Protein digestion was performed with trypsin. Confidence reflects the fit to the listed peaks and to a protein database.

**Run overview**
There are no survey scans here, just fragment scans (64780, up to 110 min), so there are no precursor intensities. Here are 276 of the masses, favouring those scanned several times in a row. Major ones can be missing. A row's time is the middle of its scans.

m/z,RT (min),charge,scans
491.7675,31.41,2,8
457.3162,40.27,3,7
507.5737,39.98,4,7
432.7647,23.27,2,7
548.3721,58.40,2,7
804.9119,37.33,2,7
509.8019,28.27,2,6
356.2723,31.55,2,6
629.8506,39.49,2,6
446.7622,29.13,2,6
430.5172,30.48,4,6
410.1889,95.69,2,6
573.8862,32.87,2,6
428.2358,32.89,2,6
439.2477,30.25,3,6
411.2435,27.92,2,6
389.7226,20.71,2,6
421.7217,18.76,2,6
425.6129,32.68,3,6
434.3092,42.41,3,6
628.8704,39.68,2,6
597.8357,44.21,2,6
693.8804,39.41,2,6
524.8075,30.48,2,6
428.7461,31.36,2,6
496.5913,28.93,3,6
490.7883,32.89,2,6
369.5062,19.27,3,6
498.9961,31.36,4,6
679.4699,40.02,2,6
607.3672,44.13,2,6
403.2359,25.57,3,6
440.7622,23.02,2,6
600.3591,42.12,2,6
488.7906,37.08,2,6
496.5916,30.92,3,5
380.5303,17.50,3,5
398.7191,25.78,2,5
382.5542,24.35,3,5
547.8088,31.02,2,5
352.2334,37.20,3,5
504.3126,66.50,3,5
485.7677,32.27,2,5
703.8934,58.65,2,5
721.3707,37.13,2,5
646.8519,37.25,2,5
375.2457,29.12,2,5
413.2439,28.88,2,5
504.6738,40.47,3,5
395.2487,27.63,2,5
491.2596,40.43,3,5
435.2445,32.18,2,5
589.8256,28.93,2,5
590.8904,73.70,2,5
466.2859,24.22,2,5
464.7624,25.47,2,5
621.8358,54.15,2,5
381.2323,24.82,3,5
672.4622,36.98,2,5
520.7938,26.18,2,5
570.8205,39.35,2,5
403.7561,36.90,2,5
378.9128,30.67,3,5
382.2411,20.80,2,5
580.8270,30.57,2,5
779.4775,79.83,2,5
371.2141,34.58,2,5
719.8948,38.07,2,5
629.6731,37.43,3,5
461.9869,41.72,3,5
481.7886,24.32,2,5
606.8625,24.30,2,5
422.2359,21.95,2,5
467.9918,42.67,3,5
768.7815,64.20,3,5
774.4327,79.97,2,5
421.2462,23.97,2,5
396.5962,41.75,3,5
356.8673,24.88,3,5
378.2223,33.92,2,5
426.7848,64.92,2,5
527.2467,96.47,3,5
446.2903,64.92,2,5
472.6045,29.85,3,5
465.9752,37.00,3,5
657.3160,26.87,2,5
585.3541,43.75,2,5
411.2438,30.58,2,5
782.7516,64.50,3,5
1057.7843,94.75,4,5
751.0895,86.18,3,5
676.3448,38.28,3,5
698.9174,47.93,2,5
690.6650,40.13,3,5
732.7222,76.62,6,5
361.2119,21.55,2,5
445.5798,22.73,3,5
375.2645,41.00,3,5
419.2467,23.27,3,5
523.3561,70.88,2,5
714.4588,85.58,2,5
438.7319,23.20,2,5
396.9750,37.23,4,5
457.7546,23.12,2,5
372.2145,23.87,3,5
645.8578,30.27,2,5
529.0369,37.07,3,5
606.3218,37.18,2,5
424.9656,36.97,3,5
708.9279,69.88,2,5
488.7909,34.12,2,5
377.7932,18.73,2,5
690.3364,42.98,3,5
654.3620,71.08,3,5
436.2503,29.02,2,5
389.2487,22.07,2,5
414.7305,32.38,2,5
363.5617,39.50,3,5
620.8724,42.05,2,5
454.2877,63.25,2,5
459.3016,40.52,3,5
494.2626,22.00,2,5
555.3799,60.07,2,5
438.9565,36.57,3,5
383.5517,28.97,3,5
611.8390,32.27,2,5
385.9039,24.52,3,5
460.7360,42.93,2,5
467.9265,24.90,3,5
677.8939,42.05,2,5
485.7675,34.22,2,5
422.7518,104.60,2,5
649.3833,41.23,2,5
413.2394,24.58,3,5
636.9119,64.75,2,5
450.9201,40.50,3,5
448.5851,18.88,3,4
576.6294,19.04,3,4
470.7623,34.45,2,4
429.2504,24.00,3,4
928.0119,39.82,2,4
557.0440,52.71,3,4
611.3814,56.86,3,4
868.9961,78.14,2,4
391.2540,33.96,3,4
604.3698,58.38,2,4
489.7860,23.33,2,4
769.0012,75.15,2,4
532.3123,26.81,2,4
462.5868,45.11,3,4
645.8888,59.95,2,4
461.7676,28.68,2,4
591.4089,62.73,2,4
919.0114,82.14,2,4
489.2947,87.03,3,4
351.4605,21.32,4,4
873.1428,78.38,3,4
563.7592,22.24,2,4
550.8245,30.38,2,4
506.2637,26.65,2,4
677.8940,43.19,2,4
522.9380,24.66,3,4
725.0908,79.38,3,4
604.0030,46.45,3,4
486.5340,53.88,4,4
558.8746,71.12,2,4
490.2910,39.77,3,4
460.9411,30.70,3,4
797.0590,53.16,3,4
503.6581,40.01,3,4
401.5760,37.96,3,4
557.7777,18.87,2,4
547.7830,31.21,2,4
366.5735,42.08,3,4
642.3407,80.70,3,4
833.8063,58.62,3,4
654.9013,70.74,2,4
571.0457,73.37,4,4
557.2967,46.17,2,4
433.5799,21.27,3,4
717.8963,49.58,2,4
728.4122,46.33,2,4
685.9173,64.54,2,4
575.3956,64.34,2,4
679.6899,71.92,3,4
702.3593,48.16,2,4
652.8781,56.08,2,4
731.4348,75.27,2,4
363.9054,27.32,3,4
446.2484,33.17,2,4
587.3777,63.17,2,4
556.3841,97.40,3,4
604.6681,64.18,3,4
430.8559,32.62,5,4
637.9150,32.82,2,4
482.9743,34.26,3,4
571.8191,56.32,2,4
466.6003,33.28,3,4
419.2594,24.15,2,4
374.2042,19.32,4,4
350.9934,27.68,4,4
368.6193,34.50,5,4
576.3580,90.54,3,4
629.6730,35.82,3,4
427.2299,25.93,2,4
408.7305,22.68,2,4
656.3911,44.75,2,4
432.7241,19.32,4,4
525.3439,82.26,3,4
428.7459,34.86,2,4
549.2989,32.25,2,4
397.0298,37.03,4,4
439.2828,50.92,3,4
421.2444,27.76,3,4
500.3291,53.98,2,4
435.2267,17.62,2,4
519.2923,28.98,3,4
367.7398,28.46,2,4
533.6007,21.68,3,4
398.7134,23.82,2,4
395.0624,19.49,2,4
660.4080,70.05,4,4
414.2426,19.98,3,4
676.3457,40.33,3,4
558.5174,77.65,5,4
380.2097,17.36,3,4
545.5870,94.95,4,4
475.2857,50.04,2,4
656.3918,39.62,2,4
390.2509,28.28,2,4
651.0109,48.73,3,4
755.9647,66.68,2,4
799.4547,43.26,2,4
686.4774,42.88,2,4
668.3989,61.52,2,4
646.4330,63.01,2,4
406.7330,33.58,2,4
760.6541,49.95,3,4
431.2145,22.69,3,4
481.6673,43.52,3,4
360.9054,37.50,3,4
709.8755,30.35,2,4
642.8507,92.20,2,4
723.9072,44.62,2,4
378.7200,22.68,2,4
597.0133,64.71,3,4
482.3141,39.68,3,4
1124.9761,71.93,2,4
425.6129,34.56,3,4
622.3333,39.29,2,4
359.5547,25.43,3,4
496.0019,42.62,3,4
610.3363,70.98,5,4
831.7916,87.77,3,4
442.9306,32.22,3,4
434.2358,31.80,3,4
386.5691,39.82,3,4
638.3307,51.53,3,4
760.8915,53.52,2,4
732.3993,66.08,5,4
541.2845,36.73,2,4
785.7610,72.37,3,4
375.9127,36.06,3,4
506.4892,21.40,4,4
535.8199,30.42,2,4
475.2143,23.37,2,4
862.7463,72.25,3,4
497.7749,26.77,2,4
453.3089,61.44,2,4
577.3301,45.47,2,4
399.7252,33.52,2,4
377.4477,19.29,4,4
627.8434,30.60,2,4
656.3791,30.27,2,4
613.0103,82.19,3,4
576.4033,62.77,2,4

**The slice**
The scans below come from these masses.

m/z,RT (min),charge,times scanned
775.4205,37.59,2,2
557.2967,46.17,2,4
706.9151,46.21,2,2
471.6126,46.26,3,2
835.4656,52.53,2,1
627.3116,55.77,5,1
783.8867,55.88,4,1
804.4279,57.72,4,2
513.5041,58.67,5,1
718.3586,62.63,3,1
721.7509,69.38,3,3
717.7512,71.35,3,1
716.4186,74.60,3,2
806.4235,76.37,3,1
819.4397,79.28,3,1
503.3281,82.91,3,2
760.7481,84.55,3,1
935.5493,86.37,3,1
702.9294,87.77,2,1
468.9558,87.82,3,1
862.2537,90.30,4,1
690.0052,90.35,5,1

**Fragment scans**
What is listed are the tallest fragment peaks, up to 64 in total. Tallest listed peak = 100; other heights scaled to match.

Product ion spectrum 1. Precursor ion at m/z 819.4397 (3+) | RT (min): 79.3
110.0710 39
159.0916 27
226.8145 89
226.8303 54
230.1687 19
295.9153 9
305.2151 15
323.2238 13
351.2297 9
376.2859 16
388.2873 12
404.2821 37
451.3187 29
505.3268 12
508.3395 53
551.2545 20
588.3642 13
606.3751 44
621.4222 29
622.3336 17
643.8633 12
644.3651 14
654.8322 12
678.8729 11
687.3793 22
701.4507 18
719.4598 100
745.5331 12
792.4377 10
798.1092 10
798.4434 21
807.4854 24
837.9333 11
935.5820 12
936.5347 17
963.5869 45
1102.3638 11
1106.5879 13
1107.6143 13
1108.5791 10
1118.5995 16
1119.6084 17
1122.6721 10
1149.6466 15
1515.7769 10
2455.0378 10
Rank 1: unassigned

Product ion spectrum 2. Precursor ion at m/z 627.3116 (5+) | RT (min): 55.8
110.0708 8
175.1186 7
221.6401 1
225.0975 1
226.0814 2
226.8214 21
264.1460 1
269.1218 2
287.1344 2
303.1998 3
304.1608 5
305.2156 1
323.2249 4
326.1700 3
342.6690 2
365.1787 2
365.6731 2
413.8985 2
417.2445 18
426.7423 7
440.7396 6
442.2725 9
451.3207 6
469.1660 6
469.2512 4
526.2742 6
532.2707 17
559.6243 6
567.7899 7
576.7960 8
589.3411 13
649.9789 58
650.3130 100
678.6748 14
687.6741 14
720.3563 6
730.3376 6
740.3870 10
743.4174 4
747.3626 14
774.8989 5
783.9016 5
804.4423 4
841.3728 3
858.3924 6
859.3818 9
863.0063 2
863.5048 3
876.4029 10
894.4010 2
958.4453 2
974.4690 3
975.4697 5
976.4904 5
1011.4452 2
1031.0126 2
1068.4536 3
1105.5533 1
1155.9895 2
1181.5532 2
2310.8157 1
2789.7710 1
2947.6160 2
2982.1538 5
Rank 1: (tmtpro)-HFPGHGNTIVDSHEDLPVENTDLER - confident
Peak assignments:
175.1186: y1
304.1608: y2
417.2445: y3
532.2707: y4
747.3626: y6
876.4029: y7
975.4697: y8
442.2725: b1
221.6401: b1++
589.3411: b2
743.4174: b4
440.7396: b5++
469.2512: b6++
526.2742: b7++
576.7960: b8++
740.3870: b11++
783.9016: b12++
974.4690: b15++
649.9789: b15+++
1031.0126: b16++
687.6741: b16+++
287.1344: y2-NH3
730.3376: y6-NH3
365.1787: y6-H2O++
365.6731: y6-NH3++
858.3924: y7-H2O
859.3818: y7-NH3
958.4453: y8-NH3
567.7899: b8-H2O++
774.8989: b12-H2O++
225.0975: int SH
326.1700: int DLP
469.1660: int DSHE
110.0708: imm. H
305.2156: cleaved tag
650.3130: b15+++ isotope

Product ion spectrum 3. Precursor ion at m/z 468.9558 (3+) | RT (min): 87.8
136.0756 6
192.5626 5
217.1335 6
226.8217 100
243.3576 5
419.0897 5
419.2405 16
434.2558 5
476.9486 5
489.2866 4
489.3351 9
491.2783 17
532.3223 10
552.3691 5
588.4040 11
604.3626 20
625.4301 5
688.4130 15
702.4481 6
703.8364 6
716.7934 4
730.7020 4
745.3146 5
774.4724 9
Rank 1: (tmtpro)-EGLLGVIPFR - confident
Peak assignments:
419.2405: y3
532.3223: y4
688.4130: y6
434.2558: b1
491.2783: b2
604.3626: b3
774.4724: b5

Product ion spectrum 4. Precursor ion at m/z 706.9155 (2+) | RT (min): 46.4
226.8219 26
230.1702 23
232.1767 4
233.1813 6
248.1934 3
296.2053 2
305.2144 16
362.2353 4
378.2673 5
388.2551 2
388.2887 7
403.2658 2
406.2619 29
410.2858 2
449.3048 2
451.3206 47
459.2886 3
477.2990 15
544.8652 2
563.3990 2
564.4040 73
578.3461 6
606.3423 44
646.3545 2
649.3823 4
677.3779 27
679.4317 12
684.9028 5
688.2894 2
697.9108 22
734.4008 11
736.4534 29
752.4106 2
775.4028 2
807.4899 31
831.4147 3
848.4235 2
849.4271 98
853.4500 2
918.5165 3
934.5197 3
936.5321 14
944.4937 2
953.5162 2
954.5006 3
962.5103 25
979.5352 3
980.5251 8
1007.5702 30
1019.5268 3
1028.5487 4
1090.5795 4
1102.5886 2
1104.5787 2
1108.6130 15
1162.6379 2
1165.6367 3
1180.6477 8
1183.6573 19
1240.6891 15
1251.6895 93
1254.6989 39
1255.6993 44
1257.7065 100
Rank 1: (tmtpro)-TAEAGDLK(tmtpro) - confident
Peak assignments:
451.3206: y1
564.4040: y2
679.4317: y3
736.4534: y4
807.4899: y5
936.5321: y6
1007.5702: y7
406.2619: b1
477.2990: b2
606.3423: b3
677.3779: b4
734.4008: b5
849.4271: b6
962.5103: b7
918.5165: y6-H2O
459.2886: b2-H2O
831.4147: b6-H2O
944.4937: b7-H2O
378.2673: a1
449.3048: a2
578.3461: a3
649.3823: a4
934.5197: a7
697.9108: precursor-H2O++
305.2144: cleaved tag

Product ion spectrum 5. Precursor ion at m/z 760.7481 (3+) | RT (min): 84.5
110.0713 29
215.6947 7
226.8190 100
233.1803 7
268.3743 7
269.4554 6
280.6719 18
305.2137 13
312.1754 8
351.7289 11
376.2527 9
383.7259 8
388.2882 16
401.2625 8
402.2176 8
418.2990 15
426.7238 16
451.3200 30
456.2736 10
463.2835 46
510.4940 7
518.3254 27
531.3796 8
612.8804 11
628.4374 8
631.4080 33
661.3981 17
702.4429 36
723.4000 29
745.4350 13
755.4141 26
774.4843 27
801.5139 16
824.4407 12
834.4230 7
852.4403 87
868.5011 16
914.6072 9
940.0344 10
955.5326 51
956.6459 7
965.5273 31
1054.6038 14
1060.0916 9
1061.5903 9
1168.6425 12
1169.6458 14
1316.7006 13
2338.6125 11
Rank 1: (tmtpro)-GTPYEIFNVSLTQTLHR - confident
Peak assignments:
312.1754: y2
755.4141: y6
868.5011: y7
955.5326: y8
1054.6038: y9
1168.6425: y10
463.2835: b2
723.4000: b4
852.4403: b5
965.5273: b6
110.0713: imm. H
305.2137: cleaved tag
1169.6458: y10 isotope

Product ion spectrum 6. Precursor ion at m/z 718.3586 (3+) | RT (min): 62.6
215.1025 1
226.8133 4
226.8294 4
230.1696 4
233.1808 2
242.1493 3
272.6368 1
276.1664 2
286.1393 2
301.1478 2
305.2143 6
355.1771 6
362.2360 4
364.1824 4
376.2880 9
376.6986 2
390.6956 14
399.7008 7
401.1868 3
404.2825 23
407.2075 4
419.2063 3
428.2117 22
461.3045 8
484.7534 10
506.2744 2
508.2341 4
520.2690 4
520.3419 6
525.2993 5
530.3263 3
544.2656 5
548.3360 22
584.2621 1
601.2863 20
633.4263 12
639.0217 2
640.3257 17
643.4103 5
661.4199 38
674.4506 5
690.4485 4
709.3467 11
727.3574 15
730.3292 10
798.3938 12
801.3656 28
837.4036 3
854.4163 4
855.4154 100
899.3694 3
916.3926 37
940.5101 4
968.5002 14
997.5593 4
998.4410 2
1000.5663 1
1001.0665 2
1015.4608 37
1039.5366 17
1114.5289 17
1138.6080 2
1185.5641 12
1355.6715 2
Rank 1: (tmtpro)-GYDSAGLAVVDAEGHMTR - confident
Peak assignments:
276.1664: y2
407.2075: y3
544.2656: y4
272.6368: y4++
601.2863: y5
301.1478: y5++
730.3292: y6
801.3656: y7
401.1868: y7++
916.3926: y8
1015.4608: y9
508.2341: y9++
1114.5289: y10
1185.5641: y11
1355.6715: y13
362.2360: b1
525.2993: b2
640.3257: b3
727.3574: b4
798.3938: b5
855.4154: b6
968.5002: b7
1039.5366: b8
1138.6080: b9
584.2621: y5-NH3
899.3694: y8-NH3
998.4410: y9-NH3
709.3467: b4-H2O
837.4036: b6-H2O
940.5101: a7
215.1025: int VD
242.1493: int AGL
286.1393: int VDA
305.2143: cleaved tag

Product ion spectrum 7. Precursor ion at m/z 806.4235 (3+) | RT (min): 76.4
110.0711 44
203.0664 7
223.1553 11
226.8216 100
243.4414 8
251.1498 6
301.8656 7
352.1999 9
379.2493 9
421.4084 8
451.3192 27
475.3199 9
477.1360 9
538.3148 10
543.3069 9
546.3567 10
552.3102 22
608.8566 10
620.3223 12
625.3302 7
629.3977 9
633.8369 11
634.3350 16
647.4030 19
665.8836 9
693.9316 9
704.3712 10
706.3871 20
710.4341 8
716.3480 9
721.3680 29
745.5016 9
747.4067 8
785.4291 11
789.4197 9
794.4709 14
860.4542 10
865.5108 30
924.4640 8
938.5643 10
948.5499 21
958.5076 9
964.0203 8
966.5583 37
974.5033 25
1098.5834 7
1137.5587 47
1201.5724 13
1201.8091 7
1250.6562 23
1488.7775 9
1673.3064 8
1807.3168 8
Rank 1: (tmtpro)-AGITFATHLYNAM(ox)PYITGR - confident
Peak assignments:
706.3871: y6
924.4640: y8
1201.5724: y10
546.3567: b3
647.4030: b4
794.4709: b5
865.5108: b6
966.5583: b7
552.3102: b8++
608.8566: b9++
747.4067: b11++
789.4197: y7-CH4SO
974.5033: y9-CH4SO
1250.6562: y11-CH4SO
629.3977: b4-H2O
948.5499: b7-H2O
543.3069: b8-H2O++
938.5643: a7
352.1999: int THL
110.0711: imm. H

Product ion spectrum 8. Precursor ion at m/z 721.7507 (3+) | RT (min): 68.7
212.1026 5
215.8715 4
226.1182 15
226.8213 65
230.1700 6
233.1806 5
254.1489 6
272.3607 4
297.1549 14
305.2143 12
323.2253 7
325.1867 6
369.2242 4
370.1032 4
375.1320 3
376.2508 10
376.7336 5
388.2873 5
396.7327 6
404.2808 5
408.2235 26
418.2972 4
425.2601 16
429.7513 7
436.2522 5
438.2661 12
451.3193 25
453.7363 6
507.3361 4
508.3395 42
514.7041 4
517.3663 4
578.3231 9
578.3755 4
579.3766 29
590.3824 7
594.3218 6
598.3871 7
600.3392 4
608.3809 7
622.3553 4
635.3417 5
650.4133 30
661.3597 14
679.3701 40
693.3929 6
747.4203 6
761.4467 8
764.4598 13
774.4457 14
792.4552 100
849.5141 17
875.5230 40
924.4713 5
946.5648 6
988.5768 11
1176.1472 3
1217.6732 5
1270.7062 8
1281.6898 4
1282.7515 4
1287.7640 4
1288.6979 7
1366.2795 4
Rank 1: (tmtpro)-AW(ox)TIPVGATAPQAAGK(tmtpro) - fairly confident
Peak assignments:
451.3193: y1
508.3395: y2
579.3766: y3
650.4133: y4
875.5230: y6
438.2661: y6++
946.5648: y7
376.2508: b1
578.3231: b2
679.3701: b3
792.4552: b4
988.5768: b6
1217.6732: b9
761.4467: y5-NH3
429.7513: y6-NH3++
661.3597: b3-H2O
774.4457: b4-H2O
1270.7062: b10-H2O
764.4598: a4
226.1182: int PQ
254.1489: int PVG
297.1549: int APQ
325.1867: int PVGA
305.2143: cleaved tag

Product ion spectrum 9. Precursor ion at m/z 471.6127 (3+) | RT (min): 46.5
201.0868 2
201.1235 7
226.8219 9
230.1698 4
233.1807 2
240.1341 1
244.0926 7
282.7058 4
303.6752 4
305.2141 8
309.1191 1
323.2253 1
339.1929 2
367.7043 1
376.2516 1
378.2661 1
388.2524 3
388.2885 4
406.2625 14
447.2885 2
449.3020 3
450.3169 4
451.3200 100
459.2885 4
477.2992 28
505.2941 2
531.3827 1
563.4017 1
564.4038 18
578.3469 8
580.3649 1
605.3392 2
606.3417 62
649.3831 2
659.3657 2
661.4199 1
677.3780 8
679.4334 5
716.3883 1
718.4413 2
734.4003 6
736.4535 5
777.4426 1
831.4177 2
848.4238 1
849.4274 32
The same neutral mass as scan 4, at another charge and at about the same time. The peaks in common include that scan's b3, b4, b5, b6, y1, y2, y3 and y4.
Rank 1: (tmtpro)-TAEAGDLK(tmtpro) - confident
Peak assignments:
451.3200: y1
564.4038: y2
282.7058: y2++
679.4334: y3
736.4535: y4
406.2625: b1
477.2992: b2
606.3417: b3
677.3780: b4
734.4003: b5
849.4274: b6
661.4199: y3-H2O
718.4413: y4-H2O
459.2885: b2-H2O
659.3657: b4-H2O
716.3883: b5-H2O
831.4177: b6-H2O
378.2661: a1
449.3020: a2
578.3469: a3
649.3831: a4
201.0868: int AE
244.0926: int AGD
305.2141: cleaved tag

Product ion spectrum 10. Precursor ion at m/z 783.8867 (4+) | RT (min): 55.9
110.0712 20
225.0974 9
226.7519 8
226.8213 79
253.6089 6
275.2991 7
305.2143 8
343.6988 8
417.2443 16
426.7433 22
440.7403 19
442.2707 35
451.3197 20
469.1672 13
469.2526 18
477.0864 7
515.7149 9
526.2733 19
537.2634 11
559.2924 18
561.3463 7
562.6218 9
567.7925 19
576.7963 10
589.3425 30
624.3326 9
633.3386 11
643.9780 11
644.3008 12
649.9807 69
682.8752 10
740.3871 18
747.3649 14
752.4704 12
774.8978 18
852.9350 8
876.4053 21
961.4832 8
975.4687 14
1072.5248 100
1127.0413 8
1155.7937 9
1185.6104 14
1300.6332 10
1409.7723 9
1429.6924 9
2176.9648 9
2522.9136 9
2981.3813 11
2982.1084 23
The same neutral mass as scan 2, at another charge and at about the same time. The peaks in common include scan 2's b7++, b8++, b11++, b15+++, y3, y6, y7 and y8.
Rank 1: (tmtpro)-HFPGHGNTIVDSHEDLPVENTDLER - confident
Peak assignments:
417.2443: y3
747.3649: y6
876.4053: y7
975.4687: y8
1072.5248: y9
1185.6104: y10
1300.6332: y11
1429.6924: y12
1127.0413: y20++
442.2707: b1
589.3425: b2
343.6988: b3++
440.7403: b5++
469.2526: b6++
526.2733: b7++
576.7963: b8++
633.3386: b9++
682.8752: b10++
740.3871: b11++
649.9807: b15+++
567.7925: b8-H2O++
624.3326: b9-H2O++
774.8978: b12-H2O++
561.3463: a2
225.0974: int SH
469.1672: int DSHE
110.0712: imm. H
305.2143: cleaved tag

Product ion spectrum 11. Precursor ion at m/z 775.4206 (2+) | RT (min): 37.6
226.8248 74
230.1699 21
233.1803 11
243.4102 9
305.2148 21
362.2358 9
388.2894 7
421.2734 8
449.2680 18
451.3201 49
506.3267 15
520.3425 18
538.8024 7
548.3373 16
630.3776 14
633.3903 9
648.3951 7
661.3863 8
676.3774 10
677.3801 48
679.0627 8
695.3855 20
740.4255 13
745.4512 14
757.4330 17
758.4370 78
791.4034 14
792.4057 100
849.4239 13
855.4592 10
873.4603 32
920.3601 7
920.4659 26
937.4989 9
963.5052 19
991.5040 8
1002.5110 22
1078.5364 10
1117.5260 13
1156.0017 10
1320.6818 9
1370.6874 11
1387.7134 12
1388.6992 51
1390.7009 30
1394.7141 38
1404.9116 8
Rank 1: not identified

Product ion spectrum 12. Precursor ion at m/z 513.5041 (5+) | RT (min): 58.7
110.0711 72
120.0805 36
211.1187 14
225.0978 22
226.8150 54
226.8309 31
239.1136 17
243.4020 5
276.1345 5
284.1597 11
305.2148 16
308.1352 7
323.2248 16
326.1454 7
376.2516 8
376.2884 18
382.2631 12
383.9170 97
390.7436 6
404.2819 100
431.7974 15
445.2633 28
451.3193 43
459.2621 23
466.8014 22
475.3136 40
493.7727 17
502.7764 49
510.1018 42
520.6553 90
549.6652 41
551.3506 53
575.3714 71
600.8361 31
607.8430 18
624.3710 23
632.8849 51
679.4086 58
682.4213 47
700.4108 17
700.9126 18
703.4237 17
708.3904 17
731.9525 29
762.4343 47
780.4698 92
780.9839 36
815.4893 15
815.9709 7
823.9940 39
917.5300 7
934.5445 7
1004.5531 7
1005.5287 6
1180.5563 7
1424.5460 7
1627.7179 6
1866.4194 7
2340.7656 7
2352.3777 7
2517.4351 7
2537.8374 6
Rank 1: (tmtpro)-VFQTHSPVVDSISVK(tmtpro)RR - confident
Peak assignments:
382.2631: y3++
431.7974: y4++
475.3136: y5++
575.3714: y7++
383.9170: y7+++
632.8849: y8++
682.4213: y9++
731.9525: y10++
520.6553: y11+++
823.9940: y12++
549.6652: y12+++
404.2819: b1
551.3506: b2
679.4086: b3
459.2621: b5++
1004.5531: b6
502.7764: b6++
600.8361: b8++
466.8014: y5-NH3++
624.3710: y8-NH3++
815.4893: y12-NH3++
493.7727: b6-H2O++
376.2884: a1
510.1018: precursor-NH3^5
211.1187: int TH-CO
225.0978: int HS
239.1136: int TH
276.1345: int FQ
284.1597: int SPV
308.1352: int THS-H2O
326.1454: int THS
110.0711: imm. H
120.0805: imm. F
305.2148: cleaved tag

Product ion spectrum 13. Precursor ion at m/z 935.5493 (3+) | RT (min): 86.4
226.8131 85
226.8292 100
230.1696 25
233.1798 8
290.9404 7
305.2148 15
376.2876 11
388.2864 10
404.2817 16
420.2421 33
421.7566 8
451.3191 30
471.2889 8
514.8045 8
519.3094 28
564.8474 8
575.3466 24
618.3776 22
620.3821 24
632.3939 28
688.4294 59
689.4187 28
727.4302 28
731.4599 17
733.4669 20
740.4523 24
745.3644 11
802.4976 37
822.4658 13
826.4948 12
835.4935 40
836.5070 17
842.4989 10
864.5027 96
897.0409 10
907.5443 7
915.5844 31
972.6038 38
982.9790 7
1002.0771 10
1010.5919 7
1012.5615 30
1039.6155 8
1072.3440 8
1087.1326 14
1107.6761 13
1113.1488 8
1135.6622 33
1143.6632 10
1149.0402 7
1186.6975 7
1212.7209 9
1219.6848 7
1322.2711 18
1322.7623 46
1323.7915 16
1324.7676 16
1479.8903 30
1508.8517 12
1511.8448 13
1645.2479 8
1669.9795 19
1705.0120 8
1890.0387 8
Rank 1: (tmtpro)-DVLGLLGYPQK(tmtpro)GEVFEK(tmtpro) - confident
Peak assignments:
451.3191: y1
727.4302: y3
826.4948: y4
1012.5615: y6
1669.9795: y9
835.4935: y9++
1890.0387: y11
1002.0771: y12++
1087.1326: y14++
1143.6632: y15++
420.2421: b1
519.3094: b2
632.3939: b3
689.4187: b4
802.4976: b5
915.5844: b6
972.6038: b7
1135.6622: b8
897.0409: b11++
1039.6155: b14++
1113.1488: b15++
1107.6761: a8
305.2148: cleaved tag

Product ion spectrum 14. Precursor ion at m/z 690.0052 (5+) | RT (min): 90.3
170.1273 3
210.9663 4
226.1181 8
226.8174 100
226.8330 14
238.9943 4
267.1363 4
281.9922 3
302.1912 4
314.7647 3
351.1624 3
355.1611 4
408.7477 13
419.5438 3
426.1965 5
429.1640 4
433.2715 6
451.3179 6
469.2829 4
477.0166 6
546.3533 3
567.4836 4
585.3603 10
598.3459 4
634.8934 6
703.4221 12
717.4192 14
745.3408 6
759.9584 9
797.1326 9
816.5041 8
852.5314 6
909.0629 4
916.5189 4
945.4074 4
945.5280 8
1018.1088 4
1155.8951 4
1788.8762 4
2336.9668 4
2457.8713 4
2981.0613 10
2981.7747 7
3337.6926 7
Rank 1: (tmtpro)-QIGNVELPQEAFLAILHVGK(tmtpro)DNK(tmtpro) - fairly confident
Peak assignments:
451.3179: y1
585.3603: y5++
634.8934: y6++
703.4221: y7++
469.2829: y7+++
759.9584: y8++
433.2715: b1
546.3533: b2
717.4192: b4
945.5280: b6
355.1611: int PQE
426.1965: int PQEA

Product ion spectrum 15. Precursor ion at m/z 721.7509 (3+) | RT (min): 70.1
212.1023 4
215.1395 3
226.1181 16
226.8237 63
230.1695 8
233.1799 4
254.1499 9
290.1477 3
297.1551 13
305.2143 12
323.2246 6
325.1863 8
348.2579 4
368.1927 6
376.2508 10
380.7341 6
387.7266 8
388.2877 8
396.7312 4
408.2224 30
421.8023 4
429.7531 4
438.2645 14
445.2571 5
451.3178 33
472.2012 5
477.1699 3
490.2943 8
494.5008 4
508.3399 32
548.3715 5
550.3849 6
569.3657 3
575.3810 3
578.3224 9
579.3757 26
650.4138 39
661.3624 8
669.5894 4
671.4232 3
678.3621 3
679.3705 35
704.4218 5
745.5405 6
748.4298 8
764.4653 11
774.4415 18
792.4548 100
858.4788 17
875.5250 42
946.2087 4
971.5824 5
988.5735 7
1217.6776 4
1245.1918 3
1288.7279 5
Same precursor as scan 8. Shared peaks include scan 8's b6, b9, y1, y2, y3, y4, y6 and y6++.
Rank 1: (tmtpro)-AW(ox)TIPVGATAPQAAGK(tmtpro) - fairly confident
Peak assignments:
451.3178: y1
508.3399: y2
579.3757: y3
650.4138: y4
875.5250: y6
438.2645: y6++
376.2508: b1
578.3224: b2
679.3705: b3
792.4548: b4
988.5735: b6
1217.6776: b9
1288.7279: b10
429.7531: y6-NH3++
661.3624: b3-H2O
774.4415: b4-H2O
348.2579: a1
215.1395: int TI
226.1181: int PQ
254.1499: int PVG
297.1551: int APQ
325.1863: int PVGA
368.1927: int APQA
305.2143: cleaved tag

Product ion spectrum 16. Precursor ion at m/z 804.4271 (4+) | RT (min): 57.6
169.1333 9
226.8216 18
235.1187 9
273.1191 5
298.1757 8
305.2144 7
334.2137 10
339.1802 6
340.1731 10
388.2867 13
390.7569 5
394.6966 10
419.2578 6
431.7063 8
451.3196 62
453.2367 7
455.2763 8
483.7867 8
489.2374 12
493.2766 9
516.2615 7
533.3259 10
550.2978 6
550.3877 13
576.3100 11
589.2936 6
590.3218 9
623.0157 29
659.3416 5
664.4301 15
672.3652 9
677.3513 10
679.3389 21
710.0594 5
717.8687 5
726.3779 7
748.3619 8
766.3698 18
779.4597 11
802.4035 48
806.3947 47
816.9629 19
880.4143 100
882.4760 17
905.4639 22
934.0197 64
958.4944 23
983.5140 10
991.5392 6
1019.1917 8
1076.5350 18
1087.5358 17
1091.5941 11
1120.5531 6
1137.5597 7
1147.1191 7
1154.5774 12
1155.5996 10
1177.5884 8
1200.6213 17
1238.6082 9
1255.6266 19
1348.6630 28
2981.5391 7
Rank 1: (tmtpro)-NNGSEVQSLDPHK(tmtpro)IEGVPESNISR - confident
Peak assignments:
576.3100: y5
802.4035: y7
958.4944: y9
1087.5358: y10
1200.6213: y11
816.9629: y12++
934.0197: y14++
623.0157: y14+++
991.5392: y15++
1091.5941: y17++
419.2578: b1
590.3218: b3
677.3513: b4
806.3947: b5
905.4639: b6
1120.5531: b8
1348.6630: b10
672.3652: b13+++
710.0594: b14+++
659.3416: b4-H2O
235.1187: int PH
305.2144: cleaved tag

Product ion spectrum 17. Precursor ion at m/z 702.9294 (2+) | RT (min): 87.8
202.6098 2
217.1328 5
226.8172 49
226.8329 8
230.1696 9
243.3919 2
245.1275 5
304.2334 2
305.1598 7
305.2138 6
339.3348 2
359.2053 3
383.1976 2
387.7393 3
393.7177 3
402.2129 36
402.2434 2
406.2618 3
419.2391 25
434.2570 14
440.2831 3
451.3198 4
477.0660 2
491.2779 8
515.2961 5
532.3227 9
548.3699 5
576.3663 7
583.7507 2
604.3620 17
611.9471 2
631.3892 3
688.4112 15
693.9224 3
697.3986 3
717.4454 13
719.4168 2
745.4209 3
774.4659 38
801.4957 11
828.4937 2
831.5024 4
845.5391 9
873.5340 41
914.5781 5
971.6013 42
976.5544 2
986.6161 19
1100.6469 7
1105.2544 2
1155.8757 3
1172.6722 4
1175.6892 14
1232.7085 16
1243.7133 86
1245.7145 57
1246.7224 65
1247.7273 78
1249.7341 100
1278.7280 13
Same neutral mass as scan 3, in a different charge state and at about the same time. Shared peaks include that scan's b1, b2, b3, b5, y3, y4 and y6.
Rank 1: (tmtpro)-EGLLGVIPFR - confident
Peak assignments:
419.2391: y3
532.3227: y4
631.3892: y5
688.4112: y6
801.4957: y7
914.5781: y8
971.6013: y9
434.2570: b1
491.2779: b2
604.3620: b3
717.4454: b4
774.4659: b5
873.5340: b6
986.6161: b7
305.1598: y2-NH3
402.2129: y3-NH3
515.2961: y4-NH3
406.2618: a1
576.3663: a3
845.5391: a6
693.9224: precursor-H2O++
305.2138: cleaved tag

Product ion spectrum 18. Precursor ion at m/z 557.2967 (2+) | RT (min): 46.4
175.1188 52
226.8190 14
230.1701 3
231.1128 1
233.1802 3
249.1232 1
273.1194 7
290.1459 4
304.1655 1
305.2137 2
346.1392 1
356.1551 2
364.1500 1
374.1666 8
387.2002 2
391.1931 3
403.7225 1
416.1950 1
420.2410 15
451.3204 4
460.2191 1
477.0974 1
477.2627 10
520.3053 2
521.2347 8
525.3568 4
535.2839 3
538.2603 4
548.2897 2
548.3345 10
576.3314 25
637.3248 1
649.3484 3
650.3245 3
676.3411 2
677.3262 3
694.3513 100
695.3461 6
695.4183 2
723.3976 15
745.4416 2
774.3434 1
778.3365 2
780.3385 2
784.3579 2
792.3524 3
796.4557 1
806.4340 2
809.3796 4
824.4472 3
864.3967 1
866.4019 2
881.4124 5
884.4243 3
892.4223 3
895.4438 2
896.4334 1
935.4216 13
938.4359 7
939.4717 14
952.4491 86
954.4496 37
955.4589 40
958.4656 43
Rank 1: (tmtpro)-N(deam)GVFTDR - confident
Peak assignments:
175.1188: y1
290.1459: y2
391.1931: y3
538.2603: y4
637.3248: y5
694.3513: y6
420.2410: b1
477.2627: b2
576.3314: b3
723.3976: b4
824.4472: b5
939.4717: b6
273.1194: y2-NH3
374.1666: y3-NH3
521.2347: y4-NH3
676.3411: y6-H2O
677.3262: y6-NH3
806.4340: b5-H2O
548.3345: a3
796.4557: a5
548.2897: precursor-H2O++
231.1128: int FT-H2O
249.1232: int FT
304.1655: int GVF
346.1392: int FTD-H2O
364.1500: int FTD
305.2137: cleaved tag

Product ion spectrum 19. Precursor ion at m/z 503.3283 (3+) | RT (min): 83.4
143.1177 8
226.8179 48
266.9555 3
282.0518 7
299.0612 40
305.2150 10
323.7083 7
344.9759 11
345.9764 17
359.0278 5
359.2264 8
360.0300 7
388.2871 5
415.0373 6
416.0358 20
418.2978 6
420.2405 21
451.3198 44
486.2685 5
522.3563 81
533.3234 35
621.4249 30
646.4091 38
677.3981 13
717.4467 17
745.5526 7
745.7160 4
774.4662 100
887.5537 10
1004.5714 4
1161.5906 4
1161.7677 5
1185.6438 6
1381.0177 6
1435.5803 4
Rank 1: (tmtpro)-DLLAGIVAK(tmtpro) - confident
Peak assignments:
451.3198: y1
522.3563: y2
621.4249: y3
420.2405: b1
533.3234: b2
646.4091: b3
717.4467: b4
774.4662: b5
887.5537: b6
305.2150: cleaved tag

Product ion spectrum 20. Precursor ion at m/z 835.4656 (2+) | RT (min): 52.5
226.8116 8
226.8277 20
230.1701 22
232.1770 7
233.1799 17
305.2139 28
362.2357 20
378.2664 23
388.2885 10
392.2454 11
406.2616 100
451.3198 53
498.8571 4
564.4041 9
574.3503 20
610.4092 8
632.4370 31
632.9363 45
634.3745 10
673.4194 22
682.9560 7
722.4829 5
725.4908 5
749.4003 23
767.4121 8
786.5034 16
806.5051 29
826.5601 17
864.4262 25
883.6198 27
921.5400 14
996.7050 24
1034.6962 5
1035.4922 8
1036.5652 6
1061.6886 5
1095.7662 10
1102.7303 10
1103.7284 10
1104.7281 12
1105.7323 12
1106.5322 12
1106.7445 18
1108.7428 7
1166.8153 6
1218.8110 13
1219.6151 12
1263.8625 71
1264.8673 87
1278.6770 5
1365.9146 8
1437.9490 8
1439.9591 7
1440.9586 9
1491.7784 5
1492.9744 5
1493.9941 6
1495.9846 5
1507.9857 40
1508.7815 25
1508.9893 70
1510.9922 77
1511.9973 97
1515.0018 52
Rank 1: (tmtpro)-SLEDN(deam)GNAIK(tmtpro) - confident
Peak assignments:
451.3198: y1
564.4041: y2
806.5051: y5
921.5400: y6
1036.5652: y7
1278.6770: y9
392.2454: b1
634.3745: b3
749.4003: b4
864.4262: b5
1035.4922: b7
1106.5322: b8
1219.6151: b9
305.2139: cleaved tag

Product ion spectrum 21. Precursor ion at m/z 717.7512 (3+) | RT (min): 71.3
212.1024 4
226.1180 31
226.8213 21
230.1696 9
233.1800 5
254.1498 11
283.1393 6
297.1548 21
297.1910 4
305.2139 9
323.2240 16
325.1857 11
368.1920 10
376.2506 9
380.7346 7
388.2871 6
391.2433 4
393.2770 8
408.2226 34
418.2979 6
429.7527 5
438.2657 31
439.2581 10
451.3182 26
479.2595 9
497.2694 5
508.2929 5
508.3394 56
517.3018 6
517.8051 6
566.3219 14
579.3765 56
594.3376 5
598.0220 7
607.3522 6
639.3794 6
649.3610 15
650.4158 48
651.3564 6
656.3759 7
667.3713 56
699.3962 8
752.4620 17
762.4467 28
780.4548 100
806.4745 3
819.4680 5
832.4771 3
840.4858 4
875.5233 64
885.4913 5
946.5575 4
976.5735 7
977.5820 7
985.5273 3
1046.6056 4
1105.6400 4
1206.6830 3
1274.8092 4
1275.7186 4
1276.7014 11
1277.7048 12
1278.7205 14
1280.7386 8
Relative to scan 8, the neutral mass is about 12.00 Da lighter. The peaks in common include that scan's b1, y1, y2, y3, y4, y6, y6++ and y7. Shifted by that mass: that scan's b2 to 566.3219, b3 to 667.3713, b4 to 780.4548, b6 to 976.5735.
Rank 1: (tmtpro)-AW(kyn)TIPVGATAPQAAGK(tmtpro) - fairly confident
Peak assignments:
451.3182: y1
508.3394: y2
579.3765: y3
650.4158: y4
875.5233: y6
438.2657: y6++
946.5575: y7
376.2506: b1
566.3219: b2
667.3713: b3
780.4548: b4
976.5735: b6
429.7527: y6-NH3++
649.3610: b3-H2O
762.4467: b4-H2O
639.3794: a3
752.4620: a4
226.1180: int PQ
254.1498: int PVG
297.1548: int APQ
325.1857: int PVGA
368.1920: int APQA
497.2694: int PVGATA
305.2139: cleaved tag
977.5820: b6 isotope

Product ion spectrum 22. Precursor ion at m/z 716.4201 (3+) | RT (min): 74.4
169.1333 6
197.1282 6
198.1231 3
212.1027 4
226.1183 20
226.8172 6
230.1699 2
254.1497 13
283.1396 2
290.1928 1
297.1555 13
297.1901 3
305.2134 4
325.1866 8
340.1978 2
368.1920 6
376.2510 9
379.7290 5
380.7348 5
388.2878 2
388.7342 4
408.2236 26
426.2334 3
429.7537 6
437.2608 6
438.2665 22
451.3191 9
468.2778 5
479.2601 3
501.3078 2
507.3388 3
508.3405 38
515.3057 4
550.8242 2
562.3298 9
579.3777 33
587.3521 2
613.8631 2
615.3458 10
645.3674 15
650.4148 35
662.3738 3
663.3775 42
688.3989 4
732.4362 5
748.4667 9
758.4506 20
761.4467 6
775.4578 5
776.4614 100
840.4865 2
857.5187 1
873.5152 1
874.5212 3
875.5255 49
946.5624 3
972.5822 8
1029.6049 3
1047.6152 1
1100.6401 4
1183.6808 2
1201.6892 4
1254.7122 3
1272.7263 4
Compared with scan 21, this peptide measures about 3.99 Da lighter. The peaks in common include that scan's b1, y1, y2, y3, y4, y6, y6++ and y7. Moved by the same mass: that scan's b2 to 562.3298, b3 to 663.3775, b4 to 776.4614, b6 to 972.5822.
Rank 1: (tmtpro)-AWTIPVGATAPQAAGK(tmtpro) - confident
Peak assignments:
451.3191: y1
508.3405: y2
579.3777: y3
290.1928: y3++
650.4148: y4
875.5255: y6
438.2665: y6++
946.5624: y7
1047.6152: y8
376.2510: b1
562.3298: b2
663.3775: b3
776.4614: b4
873.5152: b5
972.5822: b6
1029.6049: b7
1100.6401: b8
1201.6892: b9
1272.7263: b10
761.4467: y5-NH3
429.7537: y6-NH3++
515.3057: y8-H2O++
550.8242: y9-H2O++
645.3674: b3-H2O
758.4506: b4-H2O
1183.6808: b9-H2O
1254.7122: b10-H2O
748.4667: a4
169.1333: int PV-CO
197.1282: int PV
198.1231: int PQ-CO
226.1183: int PQ
254.1497: int PVG
297.1555: int APQ
325.1866: int PVGA
368.1920: int APQA
426.2334: int PVGAT
305.2134: cleaved tag

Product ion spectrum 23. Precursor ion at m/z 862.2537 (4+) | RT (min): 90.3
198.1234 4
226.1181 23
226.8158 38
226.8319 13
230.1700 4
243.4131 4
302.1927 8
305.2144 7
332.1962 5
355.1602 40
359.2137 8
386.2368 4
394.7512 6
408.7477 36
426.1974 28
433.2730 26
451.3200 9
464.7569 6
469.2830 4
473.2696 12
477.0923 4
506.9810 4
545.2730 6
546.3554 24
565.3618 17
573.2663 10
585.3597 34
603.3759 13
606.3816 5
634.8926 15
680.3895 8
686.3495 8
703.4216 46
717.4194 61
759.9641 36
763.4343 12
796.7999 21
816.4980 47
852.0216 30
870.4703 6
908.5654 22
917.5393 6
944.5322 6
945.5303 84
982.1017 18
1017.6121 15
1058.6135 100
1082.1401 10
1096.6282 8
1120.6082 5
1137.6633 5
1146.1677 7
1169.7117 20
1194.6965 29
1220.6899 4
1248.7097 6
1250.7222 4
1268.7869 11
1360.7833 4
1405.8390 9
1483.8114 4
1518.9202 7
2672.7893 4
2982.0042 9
Same neutral mass as scan 14, in a different charge state and at about the same time. Shared peaks include scan 14's b4, b6, y1, y5++, y6++, y7++, y7+++ and y8++.
Rank 1: (tmtpro)-QIGNVELPQEAFLAILHVGK(tmtpro)DNK(tmtpro) - confident
Peak assignments:
451.3200: y1
565.3618: y2
680.3895: y3
1169.7117: y5
585.3597: y5++
1268.7869: y6
634.8926: y6++
1405.8390: y7
703.4216: y7++
469.2830: y7+++
1518.9202: y8
759.9641: y8++
506.9810: y8+++
852.0216: y10++
908.5654: y11++
982.1017: y12++
1017.6121: y13++
1082.1401: y14++
1146.1677: y15++
1194.6965: y16++
796.7999: y16+++
433.2730: b1
546.3554: b2
603.3759: b3
717.4194: b4
945.5303: b6
1058.6135: b7
1483.8114: b11
1137.6633: b8-H2O
917.5393: a6
198.1234: int PQ-CO
226.1181: int PQ
332.1962: int AFL
355.1602: int PQE
426.1974: int PQEA
573.2663: int PQEAF
686.3495: int PQEAFL
305.2144: cleaved tag

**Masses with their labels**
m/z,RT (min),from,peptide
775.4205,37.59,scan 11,unlabelled
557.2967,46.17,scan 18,(tmtpro)-N(deam)GVFTDR
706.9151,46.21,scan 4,(tmtpro)-TAEAGDLK(tmtpro)
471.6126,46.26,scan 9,(tmtpro)-TAEAGDLK(tmtpro)
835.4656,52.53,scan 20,(tmtpro)-SLEDN(deam)GNAIK(tmtpro)
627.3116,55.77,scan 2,(tmtpro)-HFPGHGNTIVDSHEDLPVENTDLER
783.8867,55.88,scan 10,(tmtpro)-HFPGHGNTIVDSHEDLPVENTDLER
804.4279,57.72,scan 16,(tmtpro)-NNGSEVQSLDPHK(tmtpro)IEGVPESNISR
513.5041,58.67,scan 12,(tmtpro)-VFQTHSPVVDSISVK(tmtpro)RR
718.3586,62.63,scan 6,(tmtpro)-GYDSAGLAVVDAEGHMTR
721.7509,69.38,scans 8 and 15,(tmtpro)-AW(ox)TIPVGATAPQAAGK(tmtpro)
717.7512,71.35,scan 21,(tmtpro)-AW(kyn)TIPVGATAPQAAGK(tmtpro)
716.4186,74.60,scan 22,(tmtpro)-AWTIPVGATAPQAAGK(tmtpro)
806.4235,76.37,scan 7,(tmtpro)-AGITFATHLYNAM(ox)PYITGR
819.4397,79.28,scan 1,unlabelled
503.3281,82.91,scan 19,(tmtpro)-DLLAGIVAK(tmtpro)
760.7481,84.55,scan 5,(tmtpro)-GTPYEIFNVSLTQTLHR
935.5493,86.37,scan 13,(tmtpro)-DVLGLLGYPQK(tmtpro)GEVFEK(tmtpro)
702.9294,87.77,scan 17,(tmtpro)-EGLLGVIPFR
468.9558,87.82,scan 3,(tmtpro)-EGLLGVIPFR
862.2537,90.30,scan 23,(tmtpro)-QIGNVELPQEAFLAILHVGK(tmtpro)DNK(tmtpro)
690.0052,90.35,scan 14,(tmtpro)-QIGNVELPQEAFLAILHVGK(tmtpro)DNK(tmtpro)